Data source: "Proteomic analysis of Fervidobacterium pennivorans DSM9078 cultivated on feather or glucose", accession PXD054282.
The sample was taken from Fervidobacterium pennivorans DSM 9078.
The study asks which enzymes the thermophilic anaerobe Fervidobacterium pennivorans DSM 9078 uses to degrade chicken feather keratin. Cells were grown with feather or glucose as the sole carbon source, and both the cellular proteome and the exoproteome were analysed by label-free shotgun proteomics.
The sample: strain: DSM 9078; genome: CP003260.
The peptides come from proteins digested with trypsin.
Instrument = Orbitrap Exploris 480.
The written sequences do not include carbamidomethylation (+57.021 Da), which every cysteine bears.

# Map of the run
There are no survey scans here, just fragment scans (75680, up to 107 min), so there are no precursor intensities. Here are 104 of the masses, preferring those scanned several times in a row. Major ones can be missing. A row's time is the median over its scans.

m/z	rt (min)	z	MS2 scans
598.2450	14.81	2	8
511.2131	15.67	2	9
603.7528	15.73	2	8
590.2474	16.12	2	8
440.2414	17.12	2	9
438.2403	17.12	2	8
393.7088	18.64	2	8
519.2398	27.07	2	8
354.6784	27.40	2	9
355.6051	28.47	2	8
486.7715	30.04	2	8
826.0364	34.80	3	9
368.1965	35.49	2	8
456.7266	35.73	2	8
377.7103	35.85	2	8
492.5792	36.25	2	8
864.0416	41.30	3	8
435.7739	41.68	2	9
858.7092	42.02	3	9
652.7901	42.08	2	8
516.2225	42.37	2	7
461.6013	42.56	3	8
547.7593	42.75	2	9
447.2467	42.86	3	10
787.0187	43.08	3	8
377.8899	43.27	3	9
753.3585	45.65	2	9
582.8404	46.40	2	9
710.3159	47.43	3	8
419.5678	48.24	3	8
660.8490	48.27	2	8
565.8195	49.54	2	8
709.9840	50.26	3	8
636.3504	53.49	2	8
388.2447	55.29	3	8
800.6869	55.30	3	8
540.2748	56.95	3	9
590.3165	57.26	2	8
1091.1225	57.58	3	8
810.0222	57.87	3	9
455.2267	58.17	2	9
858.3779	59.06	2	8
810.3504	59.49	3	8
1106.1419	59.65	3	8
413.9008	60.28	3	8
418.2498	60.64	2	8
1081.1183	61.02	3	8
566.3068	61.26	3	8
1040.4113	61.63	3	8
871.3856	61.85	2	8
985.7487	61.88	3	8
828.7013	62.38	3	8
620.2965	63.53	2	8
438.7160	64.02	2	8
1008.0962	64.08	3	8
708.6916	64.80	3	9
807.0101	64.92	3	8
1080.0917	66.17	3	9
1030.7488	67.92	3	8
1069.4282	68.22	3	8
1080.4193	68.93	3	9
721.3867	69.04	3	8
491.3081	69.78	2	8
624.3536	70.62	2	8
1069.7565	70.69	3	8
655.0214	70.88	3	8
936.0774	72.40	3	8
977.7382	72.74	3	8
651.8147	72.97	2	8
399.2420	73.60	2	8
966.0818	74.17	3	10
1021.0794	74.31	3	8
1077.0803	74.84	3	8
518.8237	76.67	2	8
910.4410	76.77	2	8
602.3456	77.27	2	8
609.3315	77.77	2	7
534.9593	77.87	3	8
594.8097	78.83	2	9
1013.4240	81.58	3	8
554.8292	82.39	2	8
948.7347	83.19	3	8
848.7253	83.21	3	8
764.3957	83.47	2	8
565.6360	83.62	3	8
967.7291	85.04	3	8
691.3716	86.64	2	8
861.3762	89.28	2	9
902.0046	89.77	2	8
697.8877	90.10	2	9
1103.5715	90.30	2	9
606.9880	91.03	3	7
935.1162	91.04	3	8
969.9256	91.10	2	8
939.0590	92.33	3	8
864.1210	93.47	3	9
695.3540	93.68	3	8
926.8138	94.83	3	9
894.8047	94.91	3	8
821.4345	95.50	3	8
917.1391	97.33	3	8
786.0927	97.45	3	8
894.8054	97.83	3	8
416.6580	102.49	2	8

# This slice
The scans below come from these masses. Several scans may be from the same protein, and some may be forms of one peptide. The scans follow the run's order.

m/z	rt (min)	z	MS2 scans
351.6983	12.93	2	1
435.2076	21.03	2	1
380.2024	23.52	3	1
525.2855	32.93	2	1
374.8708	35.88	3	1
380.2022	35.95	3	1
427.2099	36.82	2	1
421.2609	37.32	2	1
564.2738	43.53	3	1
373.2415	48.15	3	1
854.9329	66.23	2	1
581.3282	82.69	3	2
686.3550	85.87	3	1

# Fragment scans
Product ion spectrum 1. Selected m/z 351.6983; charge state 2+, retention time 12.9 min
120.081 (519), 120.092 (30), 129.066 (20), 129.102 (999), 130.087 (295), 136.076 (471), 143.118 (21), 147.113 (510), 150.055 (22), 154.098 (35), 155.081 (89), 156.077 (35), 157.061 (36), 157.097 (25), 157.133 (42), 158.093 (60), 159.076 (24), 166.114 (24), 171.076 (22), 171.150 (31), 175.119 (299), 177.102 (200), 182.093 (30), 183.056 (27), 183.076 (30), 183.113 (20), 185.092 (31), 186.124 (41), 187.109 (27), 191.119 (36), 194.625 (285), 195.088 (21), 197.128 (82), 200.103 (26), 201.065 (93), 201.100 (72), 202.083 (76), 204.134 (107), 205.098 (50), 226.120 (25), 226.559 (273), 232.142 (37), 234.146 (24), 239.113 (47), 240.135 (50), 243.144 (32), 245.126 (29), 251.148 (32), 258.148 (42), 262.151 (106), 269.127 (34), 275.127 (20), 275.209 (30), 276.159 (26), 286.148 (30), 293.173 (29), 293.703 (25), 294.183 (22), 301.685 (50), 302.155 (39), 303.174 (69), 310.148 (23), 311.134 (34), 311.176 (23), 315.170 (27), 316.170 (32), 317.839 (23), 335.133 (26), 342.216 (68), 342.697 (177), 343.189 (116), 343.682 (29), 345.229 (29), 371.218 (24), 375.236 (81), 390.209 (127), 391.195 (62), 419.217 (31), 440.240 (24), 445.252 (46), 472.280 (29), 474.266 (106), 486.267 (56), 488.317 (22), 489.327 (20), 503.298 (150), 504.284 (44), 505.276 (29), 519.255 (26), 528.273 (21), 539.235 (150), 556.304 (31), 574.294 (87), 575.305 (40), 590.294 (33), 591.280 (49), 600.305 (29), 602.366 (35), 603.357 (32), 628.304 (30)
Marked peaks: no assignments
Putative IDs: no confident match

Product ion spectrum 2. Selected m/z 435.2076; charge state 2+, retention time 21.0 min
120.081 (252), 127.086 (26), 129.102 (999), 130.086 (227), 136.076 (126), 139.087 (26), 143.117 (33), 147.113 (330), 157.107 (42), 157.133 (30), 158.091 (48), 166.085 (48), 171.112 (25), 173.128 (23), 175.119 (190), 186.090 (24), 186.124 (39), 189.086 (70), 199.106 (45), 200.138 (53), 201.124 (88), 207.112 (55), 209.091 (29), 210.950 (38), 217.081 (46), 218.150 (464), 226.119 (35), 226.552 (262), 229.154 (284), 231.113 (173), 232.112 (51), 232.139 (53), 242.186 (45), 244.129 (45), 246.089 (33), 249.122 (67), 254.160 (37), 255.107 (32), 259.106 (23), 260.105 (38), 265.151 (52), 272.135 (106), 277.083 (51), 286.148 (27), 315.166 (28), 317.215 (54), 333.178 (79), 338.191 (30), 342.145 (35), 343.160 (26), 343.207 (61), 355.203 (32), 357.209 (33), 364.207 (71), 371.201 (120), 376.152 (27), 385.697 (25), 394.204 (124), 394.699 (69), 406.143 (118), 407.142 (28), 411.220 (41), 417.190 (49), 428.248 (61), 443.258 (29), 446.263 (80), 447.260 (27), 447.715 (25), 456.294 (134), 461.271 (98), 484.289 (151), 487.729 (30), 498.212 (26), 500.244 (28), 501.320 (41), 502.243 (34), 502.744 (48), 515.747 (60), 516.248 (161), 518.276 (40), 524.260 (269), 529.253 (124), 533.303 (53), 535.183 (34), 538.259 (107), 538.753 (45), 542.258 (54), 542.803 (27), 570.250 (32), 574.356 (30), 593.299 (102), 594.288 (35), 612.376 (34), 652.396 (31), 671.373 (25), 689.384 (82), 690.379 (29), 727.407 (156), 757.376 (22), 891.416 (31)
Marked peaks: y1-H2O = 129.102; y2 = 218.150; y1 = 147.113; imm. F = 120.081; y1-NH3 = 130.086; b3-H2O = 406.143; y5 = 593.299; y2-NH3 = 201.124; y4 = 446.263; a2 = 249.122; y4-H2O = 428.248; y3 = 317.215; y2-H2O = 200.138; b4-H2O = 535.183; int(M(+15.99)EV) = 376.152; b2-H2O = 259.106
Putative IDs:
- EFM(+15.99)EVAK | 99%

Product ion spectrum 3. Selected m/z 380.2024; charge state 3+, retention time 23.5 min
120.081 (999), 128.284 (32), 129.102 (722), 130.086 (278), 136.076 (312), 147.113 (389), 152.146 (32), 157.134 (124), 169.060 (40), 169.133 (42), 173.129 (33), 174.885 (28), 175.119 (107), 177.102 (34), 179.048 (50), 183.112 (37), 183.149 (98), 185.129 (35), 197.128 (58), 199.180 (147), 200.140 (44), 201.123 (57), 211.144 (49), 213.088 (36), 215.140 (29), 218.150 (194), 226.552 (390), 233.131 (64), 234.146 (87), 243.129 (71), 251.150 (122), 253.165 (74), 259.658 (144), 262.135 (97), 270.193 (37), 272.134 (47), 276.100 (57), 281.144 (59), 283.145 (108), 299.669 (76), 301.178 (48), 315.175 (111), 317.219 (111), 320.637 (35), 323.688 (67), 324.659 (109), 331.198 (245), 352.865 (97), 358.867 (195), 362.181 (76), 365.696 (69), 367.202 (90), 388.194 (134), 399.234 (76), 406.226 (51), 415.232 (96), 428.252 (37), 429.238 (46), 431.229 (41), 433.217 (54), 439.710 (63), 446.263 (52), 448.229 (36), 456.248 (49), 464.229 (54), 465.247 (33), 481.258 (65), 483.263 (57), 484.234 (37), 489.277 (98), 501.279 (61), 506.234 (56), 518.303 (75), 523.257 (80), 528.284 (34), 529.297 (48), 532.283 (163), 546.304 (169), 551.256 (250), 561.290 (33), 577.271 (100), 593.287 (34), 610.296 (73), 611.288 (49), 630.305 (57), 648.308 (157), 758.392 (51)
Against scan 2, this peptide measures about 269.18 Da heavier. The peaks in common include that scan's y1, y2, y3 and y4.
Marked peaks: imm. F = 120.081; y1-H2O = 129.102; y1 = 147.113; y1-NH3 = 130.086; precursor-CH4SO³⁺ = 358.867; y2 = 218.150; b4 = 546.304; y3 = 317.219; b3 = 399.234; b2-NH3 = 253.165; y2-NH3 = 201.123; int(REF) = 433.217; y4 = 446.263; y5-CH4SO = 529.297; y4-NH3 = 429.238; y2-H2O = 200.140; b2 = 270.193; y4-H2O = 428.252
Putative IDs:
- IREFM(+15.99)EVAK | 99%

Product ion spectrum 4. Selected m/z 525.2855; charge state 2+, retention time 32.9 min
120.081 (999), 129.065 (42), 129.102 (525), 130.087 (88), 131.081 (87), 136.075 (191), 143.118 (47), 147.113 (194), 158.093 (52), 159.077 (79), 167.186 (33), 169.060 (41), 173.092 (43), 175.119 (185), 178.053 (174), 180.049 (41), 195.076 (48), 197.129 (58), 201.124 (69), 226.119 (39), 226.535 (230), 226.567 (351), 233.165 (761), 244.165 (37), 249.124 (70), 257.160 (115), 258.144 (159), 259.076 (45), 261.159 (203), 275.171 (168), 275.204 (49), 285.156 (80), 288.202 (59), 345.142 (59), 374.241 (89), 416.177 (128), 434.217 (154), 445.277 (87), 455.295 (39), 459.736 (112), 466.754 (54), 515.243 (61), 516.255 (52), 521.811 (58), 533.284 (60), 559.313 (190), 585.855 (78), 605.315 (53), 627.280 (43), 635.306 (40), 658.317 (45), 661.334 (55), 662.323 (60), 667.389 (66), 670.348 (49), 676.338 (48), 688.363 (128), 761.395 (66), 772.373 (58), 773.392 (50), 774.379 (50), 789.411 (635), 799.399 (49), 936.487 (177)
Marked peaks: imm. F = 120.081; a2 = 233.165; y7 = 789.411; y1-H2O = 129.102; b2 = 261.159; y1 = 147.113; y5 = 559.313; y8 = 936.487; y2 = 275.171; y2-NH3 = 258.144; int(TENA) = 416.177; y6 = 688.363; y2-H2O = 257.160; y8-H2O²⁺ = 459.736; y3 = 374.241; y1-NH3 = 130.087; y4 = 445.277; int(NAV) = 285.156; int(FT) = 249.124; int(TEN) = 345.142; y6-H2O = 670.348; b6 = 676.338; b6-H2O = 658.317
Putative IDs:
- LFTENAVQK | 99%

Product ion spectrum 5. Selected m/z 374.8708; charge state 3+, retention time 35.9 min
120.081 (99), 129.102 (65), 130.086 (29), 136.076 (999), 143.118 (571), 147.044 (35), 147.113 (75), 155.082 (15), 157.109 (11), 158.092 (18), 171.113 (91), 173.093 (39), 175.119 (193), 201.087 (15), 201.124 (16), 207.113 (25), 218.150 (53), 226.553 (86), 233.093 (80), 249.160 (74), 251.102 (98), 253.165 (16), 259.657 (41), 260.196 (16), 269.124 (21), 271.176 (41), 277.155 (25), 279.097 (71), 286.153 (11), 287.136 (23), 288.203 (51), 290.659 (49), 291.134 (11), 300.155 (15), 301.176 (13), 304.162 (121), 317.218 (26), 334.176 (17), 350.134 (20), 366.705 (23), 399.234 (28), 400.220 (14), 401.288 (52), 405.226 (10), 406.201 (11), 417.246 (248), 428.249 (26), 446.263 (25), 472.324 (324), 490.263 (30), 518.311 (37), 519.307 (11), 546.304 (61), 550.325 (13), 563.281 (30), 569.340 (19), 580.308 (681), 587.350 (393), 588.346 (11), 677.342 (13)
Compared with scan 3, this peptide measures about 15.99 Da lighter. The peaks in common include that scan's b3, b4, y1, y2, y3 and y4.
Marked peaks: imm. F = 120.081; y1 = 147.113; y1-H2O = 129.102; b4 = 546.304; y2 = 218.150; a4 = 518.311; y1-NH3 = 130.086; b3 = 399.234; y3 = 317.218; y4-H2O = 428.249; y4 = 446.263; y2-NH3 = 201.124; b2-NH3 = 253.165; b5 = 677.342
Putative IDs:
- IREFMEVAK | 90%

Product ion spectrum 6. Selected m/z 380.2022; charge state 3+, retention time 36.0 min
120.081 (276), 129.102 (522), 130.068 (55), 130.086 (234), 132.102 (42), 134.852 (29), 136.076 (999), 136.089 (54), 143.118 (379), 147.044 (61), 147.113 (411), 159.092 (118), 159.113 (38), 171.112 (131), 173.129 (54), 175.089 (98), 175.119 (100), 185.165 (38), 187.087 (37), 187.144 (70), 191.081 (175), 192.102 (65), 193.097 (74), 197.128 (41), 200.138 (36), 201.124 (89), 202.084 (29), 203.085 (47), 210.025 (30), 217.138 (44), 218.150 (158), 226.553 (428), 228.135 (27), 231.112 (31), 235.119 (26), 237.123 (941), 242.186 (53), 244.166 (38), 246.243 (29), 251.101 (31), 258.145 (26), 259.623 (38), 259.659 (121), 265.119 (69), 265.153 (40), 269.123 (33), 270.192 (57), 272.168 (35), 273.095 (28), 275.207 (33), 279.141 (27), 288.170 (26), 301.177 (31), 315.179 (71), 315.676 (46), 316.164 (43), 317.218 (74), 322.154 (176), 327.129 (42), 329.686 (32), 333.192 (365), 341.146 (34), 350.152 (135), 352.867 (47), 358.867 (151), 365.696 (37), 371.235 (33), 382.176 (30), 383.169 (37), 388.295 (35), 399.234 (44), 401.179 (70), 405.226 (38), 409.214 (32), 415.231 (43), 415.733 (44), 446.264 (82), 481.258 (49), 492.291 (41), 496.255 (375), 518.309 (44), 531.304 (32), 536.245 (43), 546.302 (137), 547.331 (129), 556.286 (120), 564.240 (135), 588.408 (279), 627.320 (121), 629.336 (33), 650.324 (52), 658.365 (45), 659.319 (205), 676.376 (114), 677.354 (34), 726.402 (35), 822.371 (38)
Same precursor as scan 3, but 12 min later. The peaks in common include that scan's b2, b3, b4, y1, y2, y3 and y4.
Marked peaks: y1-H2O = 129.102; y1 = 147.113; imm. F = 120.081; y1-NH3 = 130.086; y2 = 218.150; precursor-CH4SO³⁺ = 358.867; b4 = 546.302; y2-NH3 = 201.124; y4 = 446.264; y3 = 317.218; b2 = 270.192; b3 = 399.234; a4 = 518.309; y3²⁺ = 159.113; y2-H2O = 200.138; b5-CH4SO = 629.336
Putative IDs:
- IREFM(+15.99)EVAK | 99%

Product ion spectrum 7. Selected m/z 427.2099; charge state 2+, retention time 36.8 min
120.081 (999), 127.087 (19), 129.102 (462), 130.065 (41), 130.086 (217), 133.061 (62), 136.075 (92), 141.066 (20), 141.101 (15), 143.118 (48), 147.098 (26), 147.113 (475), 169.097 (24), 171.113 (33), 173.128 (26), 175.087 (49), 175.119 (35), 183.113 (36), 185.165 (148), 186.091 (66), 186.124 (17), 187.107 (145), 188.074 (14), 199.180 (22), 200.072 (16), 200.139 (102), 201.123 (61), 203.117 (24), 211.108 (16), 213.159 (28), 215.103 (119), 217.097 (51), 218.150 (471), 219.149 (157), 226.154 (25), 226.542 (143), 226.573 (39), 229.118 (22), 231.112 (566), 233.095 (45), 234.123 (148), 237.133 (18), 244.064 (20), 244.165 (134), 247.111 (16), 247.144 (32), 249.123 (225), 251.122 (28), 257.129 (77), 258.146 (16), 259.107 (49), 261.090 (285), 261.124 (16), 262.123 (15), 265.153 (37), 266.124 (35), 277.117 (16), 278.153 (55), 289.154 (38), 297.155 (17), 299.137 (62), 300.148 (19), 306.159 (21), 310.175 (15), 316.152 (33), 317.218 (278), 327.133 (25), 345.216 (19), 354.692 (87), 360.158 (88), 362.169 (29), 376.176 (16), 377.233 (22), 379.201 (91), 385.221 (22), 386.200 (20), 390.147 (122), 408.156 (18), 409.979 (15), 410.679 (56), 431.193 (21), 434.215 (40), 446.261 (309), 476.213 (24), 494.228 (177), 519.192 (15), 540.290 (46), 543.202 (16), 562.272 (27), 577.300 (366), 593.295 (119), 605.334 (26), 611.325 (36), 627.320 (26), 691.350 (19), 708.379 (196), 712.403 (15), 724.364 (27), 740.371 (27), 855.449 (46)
Relative to scan 2, the neutral mass is about 16.00 Da lighter. Shared peaks include that scan's y1, y2, y3 and y4. Shifted by that mass: that scan's y5 to 577.300.
Marked peaks: imm. F = 120.081; y1 = 147.113; y2 = 218.150; y1-H2O = 129.102; y5 = 577.300; y4 = 446.261; int(ME) = 261.090; y3 = 317.218; a2 = 249.123; y1-NH3 = 130.086; b3-H2O = 390.147; y2-H2O = 200.139; int(MEV) = 360.158; y2-NH3 = 201.123; b2-H2O = 259.107; int(VA-CO) = 143.118; int(ME-CO) = 233.095; y5²⁺ = 289.154; int(VA) = 171.113; y6 = 724.364; int(EV) = 229.118; int(MEVA) = 431.193; b3 = 408.156; int(EV-H2O) = 211.108; b2 = 277.117; b4-H2O = 519.192
Putative IDs:
- EFMEVAK | 99%
Probably mixed in: NFVDTMK [z=2] - y2 = 278.153; y3 = 379.201; b4 = 476.213; y4 = 494.228; y5 = 593.295

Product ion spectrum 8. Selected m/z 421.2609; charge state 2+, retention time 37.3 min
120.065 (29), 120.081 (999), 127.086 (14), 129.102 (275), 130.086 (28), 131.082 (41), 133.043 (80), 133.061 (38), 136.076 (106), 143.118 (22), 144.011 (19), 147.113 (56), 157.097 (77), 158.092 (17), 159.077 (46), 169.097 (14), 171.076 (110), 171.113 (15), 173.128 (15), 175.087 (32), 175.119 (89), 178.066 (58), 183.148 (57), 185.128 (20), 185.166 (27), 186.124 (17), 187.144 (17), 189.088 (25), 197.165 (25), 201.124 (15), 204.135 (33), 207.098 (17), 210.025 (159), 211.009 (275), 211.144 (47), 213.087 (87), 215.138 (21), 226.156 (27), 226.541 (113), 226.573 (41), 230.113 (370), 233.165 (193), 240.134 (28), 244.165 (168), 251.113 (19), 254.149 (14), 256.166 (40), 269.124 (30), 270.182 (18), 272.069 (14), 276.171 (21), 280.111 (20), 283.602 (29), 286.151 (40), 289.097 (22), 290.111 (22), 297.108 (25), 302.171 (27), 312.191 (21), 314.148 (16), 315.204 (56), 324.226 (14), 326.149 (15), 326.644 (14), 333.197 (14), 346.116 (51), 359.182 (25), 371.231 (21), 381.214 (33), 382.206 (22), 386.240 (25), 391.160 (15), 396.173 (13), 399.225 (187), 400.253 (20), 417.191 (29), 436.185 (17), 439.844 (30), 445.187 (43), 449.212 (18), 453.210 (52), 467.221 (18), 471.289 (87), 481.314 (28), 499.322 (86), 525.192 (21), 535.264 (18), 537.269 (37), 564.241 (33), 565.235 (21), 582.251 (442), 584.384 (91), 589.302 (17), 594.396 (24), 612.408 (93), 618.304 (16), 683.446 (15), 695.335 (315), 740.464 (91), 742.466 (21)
Marked peaks: y2 = 230.113; b6 = 612.408; y2-NH3 = 213.087; b5 = 499.322; y1 = 133.061; b5-H2O = 481.314; b4 = 386.240; b6-H2O = 594.396; b2 = 186.124; b2-NH3 = 169.097
Putative IDs:
- KGTVLLPN | 70%
- something unlisted | 30%

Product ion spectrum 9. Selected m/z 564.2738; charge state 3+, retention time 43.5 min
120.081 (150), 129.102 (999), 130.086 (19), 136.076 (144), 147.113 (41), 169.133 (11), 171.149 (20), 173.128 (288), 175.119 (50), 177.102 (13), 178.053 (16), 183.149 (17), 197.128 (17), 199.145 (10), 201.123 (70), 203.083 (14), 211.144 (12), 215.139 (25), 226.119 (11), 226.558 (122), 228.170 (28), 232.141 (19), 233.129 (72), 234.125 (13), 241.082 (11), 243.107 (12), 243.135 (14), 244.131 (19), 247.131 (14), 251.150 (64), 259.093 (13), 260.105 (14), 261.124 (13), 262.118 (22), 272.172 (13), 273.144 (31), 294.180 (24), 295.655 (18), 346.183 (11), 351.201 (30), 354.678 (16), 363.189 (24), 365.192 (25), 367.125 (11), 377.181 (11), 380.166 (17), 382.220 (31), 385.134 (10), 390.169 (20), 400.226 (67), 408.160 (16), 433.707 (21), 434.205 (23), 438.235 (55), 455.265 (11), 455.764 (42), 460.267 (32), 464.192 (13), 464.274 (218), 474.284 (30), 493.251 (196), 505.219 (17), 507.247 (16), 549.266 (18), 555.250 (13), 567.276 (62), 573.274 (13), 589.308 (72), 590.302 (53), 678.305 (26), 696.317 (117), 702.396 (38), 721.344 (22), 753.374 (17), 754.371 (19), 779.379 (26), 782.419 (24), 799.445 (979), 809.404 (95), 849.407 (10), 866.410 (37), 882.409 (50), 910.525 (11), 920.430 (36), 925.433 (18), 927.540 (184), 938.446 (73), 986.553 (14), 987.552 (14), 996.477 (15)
Marked peaks: y1-H2O = 129.102; b4 = 493.251; imm. F = 120.081; imm. Y = 136.076; y6 = 696.317; y7 = 809.404; y8 = 938.446; b2 = 251.150; y5 = 567.276; y4 = 438.235; b5 = 590.302; b7 = 882.409; y1 = 147.113; y8-H2O = 920.430; y3 = 351.201; y6-H2O = 678.305; b3 = 365.192; y2 = 294.180; y1-NH3 = 130.086; b5²⁺ = 295.655; y5-H2O = 549.266; b6 = 753.374; int(HNQ) = 380.166; b4²⁺ = 247.131; b5-NH3 = 573.274
Putative IDs:
- LHNQPYEIEESGFK | 99%

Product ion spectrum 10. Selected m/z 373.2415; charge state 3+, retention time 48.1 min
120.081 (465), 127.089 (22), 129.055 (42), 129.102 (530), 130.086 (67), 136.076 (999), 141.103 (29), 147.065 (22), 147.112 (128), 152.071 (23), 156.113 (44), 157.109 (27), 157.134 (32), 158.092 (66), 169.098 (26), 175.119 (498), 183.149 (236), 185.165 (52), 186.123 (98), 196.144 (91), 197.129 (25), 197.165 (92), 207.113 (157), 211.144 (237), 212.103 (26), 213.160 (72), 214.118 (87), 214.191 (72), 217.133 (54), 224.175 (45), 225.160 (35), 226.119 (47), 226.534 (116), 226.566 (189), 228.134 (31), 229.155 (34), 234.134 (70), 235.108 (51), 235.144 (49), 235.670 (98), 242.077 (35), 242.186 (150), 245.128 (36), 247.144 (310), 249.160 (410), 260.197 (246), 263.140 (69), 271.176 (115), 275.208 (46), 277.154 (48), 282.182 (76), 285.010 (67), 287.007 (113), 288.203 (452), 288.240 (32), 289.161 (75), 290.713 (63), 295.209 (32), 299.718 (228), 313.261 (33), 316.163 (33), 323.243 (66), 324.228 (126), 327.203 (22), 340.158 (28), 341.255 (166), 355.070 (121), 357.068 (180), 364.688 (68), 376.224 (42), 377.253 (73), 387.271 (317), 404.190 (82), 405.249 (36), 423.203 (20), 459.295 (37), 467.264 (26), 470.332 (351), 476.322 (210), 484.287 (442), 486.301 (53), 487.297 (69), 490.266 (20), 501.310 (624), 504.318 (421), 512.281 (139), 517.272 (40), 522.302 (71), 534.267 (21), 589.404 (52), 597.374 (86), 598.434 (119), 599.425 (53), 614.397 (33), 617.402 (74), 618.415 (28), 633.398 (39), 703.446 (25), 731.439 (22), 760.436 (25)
Marked peaks: no assignments
Putative IDs: not identified

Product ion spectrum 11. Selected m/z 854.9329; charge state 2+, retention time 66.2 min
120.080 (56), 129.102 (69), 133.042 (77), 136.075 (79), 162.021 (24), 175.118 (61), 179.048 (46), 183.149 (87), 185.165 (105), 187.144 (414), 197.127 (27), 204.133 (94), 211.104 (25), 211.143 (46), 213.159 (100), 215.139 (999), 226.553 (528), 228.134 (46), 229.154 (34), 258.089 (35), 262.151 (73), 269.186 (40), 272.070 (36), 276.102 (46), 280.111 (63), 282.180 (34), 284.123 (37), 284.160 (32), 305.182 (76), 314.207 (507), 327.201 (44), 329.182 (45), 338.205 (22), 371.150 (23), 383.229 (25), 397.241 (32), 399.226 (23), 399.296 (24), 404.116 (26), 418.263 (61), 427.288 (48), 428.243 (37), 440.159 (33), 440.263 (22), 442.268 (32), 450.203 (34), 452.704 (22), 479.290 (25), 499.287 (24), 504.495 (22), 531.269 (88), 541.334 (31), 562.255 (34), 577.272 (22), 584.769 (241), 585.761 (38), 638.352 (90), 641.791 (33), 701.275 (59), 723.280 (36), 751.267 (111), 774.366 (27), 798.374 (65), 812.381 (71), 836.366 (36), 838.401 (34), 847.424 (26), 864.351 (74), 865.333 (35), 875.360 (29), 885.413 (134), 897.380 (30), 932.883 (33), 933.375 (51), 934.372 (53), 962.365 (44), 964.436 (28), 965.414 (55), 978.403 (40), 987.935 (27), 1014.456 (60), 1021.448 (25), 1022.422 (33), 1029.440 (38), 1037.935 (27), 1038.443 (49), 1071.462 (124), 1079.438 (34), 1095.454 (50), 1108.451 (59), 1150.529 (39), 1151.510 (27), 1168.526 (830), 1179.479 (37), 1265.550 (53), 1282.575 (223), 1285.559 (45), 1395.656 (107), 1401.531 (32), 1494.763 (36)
Marked peaks: b2 = 215.139; y11 = 1168.526; b3 = 314.207; a2 = 187.144; y11²⁺ = 584.769; y12 = 1282.575; y8 = 885.413; y10 = 1071.462; y13 = 1395.656; int(LV-CO) = 185.165; int(LV) = 213.159; y2 = 204.133; y6 = 638.352; imm. Y = 136.075; imm. C(cam) = 133.042; y3 = 305.182; y1-H2O = 129.102; y7 = 798.374; y4 = 418.263; y9 = 1014.456; y12-NH3 = 1265.550; b4 = 427.288; int(IN) = 228.134; int(VIN) = 327.201; y11-H2O = 1150.529; int(PGE) = 284.123; y12²⁺ = 641.791; b5 = 541.334; y11-NH3 = 1151.510; b2-H2O = 197.127; a4 = 399.296
Putative IDs:
- TLVINPGESCGYLTGK | 99%

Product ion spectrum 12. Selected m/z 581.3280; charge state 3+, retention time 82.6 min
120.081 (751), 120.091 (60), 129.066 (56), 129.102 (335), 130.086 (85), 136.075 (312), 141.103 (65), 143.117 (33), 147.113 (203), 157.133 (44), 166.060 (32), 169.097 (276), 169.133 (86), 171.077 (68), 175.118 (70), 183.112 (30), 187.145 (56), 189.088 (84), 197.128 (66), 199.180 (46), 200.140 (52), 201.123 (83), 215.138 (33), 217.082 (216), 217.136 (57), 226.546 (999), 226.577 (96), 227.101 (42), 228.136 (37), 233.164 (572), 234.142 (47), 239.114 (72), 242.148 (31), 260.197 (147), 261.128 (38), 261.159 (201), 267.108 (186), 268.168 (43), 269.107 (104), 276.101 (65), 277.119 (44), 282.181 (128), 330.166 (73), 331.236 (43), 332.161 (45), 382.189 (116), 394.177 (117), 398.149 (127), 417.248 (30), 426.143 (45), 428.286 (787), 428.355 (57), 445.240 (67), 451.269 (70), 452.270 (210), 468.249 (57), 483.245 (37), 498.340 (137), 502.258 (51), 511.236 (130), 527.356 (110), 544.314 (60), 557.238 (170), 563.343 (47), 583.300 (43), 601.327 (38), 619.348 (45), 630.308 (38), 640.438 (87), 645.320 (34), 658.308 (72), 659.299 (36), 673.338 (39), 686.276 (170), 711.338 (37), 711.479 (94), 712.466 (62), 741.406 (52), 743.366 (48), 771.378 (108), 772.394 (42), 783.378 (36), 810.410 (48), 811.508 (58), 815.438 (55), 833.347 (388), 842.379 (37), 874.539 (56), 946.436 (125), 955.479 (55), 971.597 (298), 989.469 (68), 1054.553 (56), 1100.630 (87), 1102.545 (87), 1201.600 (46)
Marked peaks: y4 = 428.286; imm. F = 120.081; a2 = 233.164; y1-H2O = 129.102; imm. Y = 136.075; y9 = 971.597; y1 = 147.113; b2 = 261.159; y2 = 260.197; int(LMHE) = 511.236; int(PAI) = 282.181; int(MHE) = 398.149; int(LMH) = 382.189; y5 = 527.356; b6 = 771.378; y7 = 711.479; y10 = 1100.630; b9 = 1102.545; y6 = 640.438; y1-NH3 = 130.086; int(PYALV) = 544.314; y8 = 874.539; y13²⁺ = 741.406; y11²⁺ = 619.348; int(PYA) = 332.161; y3 = 331.236; int(VPA) = 268.168
Putative IDs:
- IFLMHEPYALVPAIK | 99%

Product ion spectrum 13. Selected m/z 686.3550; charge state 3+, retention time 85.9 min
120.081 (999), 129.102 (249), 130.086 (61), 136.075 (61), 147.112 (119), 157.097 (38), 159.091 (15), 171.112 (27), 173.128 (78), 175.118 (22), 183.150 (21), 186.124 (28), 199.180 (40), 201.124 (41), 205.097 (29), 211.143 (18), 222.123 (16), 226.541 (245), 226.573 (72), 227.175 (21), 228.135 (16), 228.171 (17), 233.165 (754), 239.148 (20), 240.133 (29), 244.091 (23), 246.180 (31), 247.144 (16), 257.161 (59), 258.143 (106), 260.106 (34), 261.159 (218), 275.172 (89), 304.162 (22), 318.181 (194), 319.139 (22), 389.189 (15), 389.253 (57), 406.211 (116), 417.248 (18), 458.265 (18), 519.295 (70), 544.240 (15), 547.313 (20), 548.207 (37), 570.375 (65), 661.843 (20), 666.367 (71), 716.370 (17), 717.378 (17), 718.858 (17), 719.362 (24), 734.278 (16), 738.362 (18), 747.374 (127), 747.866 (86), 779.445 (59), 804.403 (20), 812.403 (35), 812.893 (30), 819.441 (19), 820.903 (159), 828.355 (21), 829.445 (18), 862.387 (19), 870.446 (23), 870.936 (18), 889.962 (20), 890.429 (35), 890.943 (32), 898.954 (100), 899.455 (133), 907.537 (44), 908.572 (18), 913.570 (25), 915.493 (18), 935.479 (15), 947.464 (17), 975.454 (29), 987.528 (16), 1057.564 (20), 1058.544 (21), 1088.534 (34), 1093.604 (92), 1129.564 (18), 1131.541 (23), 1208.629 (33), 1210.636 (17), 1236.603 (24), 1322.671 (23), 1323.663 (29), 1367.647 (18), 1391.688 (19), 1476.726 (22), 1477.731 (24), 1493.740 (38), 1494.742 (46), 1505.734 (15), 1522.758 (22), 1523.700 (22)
Marked peaks: imm. F = 120.081; a2 = 233.165; y1-H2O = 129.102; b2 = 261.159; b3 = 318.181; y14²⁺ = 820.903; y16²⁺+i = 899.455; y13²⁺ = 747.374; y1 = 147.112; y3 = 406.211; y2-NH3 = 258.143; y16²⁺ = 898.954; y9 = 1093.604; y2 = 275.172; y5 = 666.367; y4 = 519.295; y1-NH3 = 130.086; y6 = 779.445; y2-H2O = 257.161; a4 = 389.253; y13+i = 1494.742; y7 = 907.537; y13 = 1493.740; int(GV) = 157.097; y14-NH3²⁺ = 812.403; y16-NH3²⁺ = 890.429; int(MQ) = 260.106; y10 = 1208.629; int(FG) = 205.097; y11+i = 1323.663; int(IG) = 171.112; y12²⁺+i = 719.362; y13-NH3+i = 1477.731; y15²⁺ = 870.446; y11 = 1322.671; int(FGN) = 319.139; y13-NH3 = 1476.726; y11²⁺ = 661.843; y9²⁺ = 547.313; b13 = 1391.688; b4 = 417.248; y13-H2O²⁺ = 738.362; b7-H2O = 717.378; y12²⁺ = 718.858; b17-NH3²⁺ = 947.464; int(VF) = 247.144; y3-NH3 = 389.189
Putative IDs:
- FIGVFGNNDGEKLFLMQK | 99%

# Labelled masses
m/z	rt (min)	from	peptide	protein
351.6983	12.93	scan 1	unlabelled	-
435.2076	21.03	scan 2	EFM(+15.99)EVAK	Phosphoesterase (H9UB44)
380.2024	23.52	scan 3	IREFM(+15.99)EVAK	Phosphoesterase (H9UB44)
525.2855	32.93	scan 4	LFTENAVQK	PASTA domain-containing protein (H9UEP6)
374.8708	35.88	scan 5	IREFMEVAK	Phosphoesterase (H9UB44)
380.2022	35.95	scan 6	IREFM(+15.99)EVAK	Phosphoesterase (H9UB44)
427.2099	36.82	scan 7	EFMEVAK	Phosphoesterase (H9UB44)
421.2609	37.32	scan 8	KGTVLLPN (uncertain)	PASTA domain-containing protein (H9UEP6), if the peptide is right
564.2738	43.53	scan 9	LHNQPYEIEESGFK	Phosphoesterase (H9UB44)
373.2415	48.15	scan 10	unlabelled	-
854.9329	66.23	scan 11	TLVINPGESCGYLTGK	Phosphoesterase (H9UB44)
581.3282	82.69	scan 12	IFLMHEPYALVPAIK	Phosphoesterase (H9UB44)
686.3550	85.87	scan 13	FIGVFGNNDGEKLFLMQK	Phosphoesterase (H9UB44)

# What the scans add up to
- Scans 2, 3, 5, 6, 7, 9, 11, 12 and 13: 6 peptides of Phosphoesterase (Ferpe_0607, H9UB44). These scans cover residues 29-37, 66-83, 88-116 and 139-154 of its 172 residues.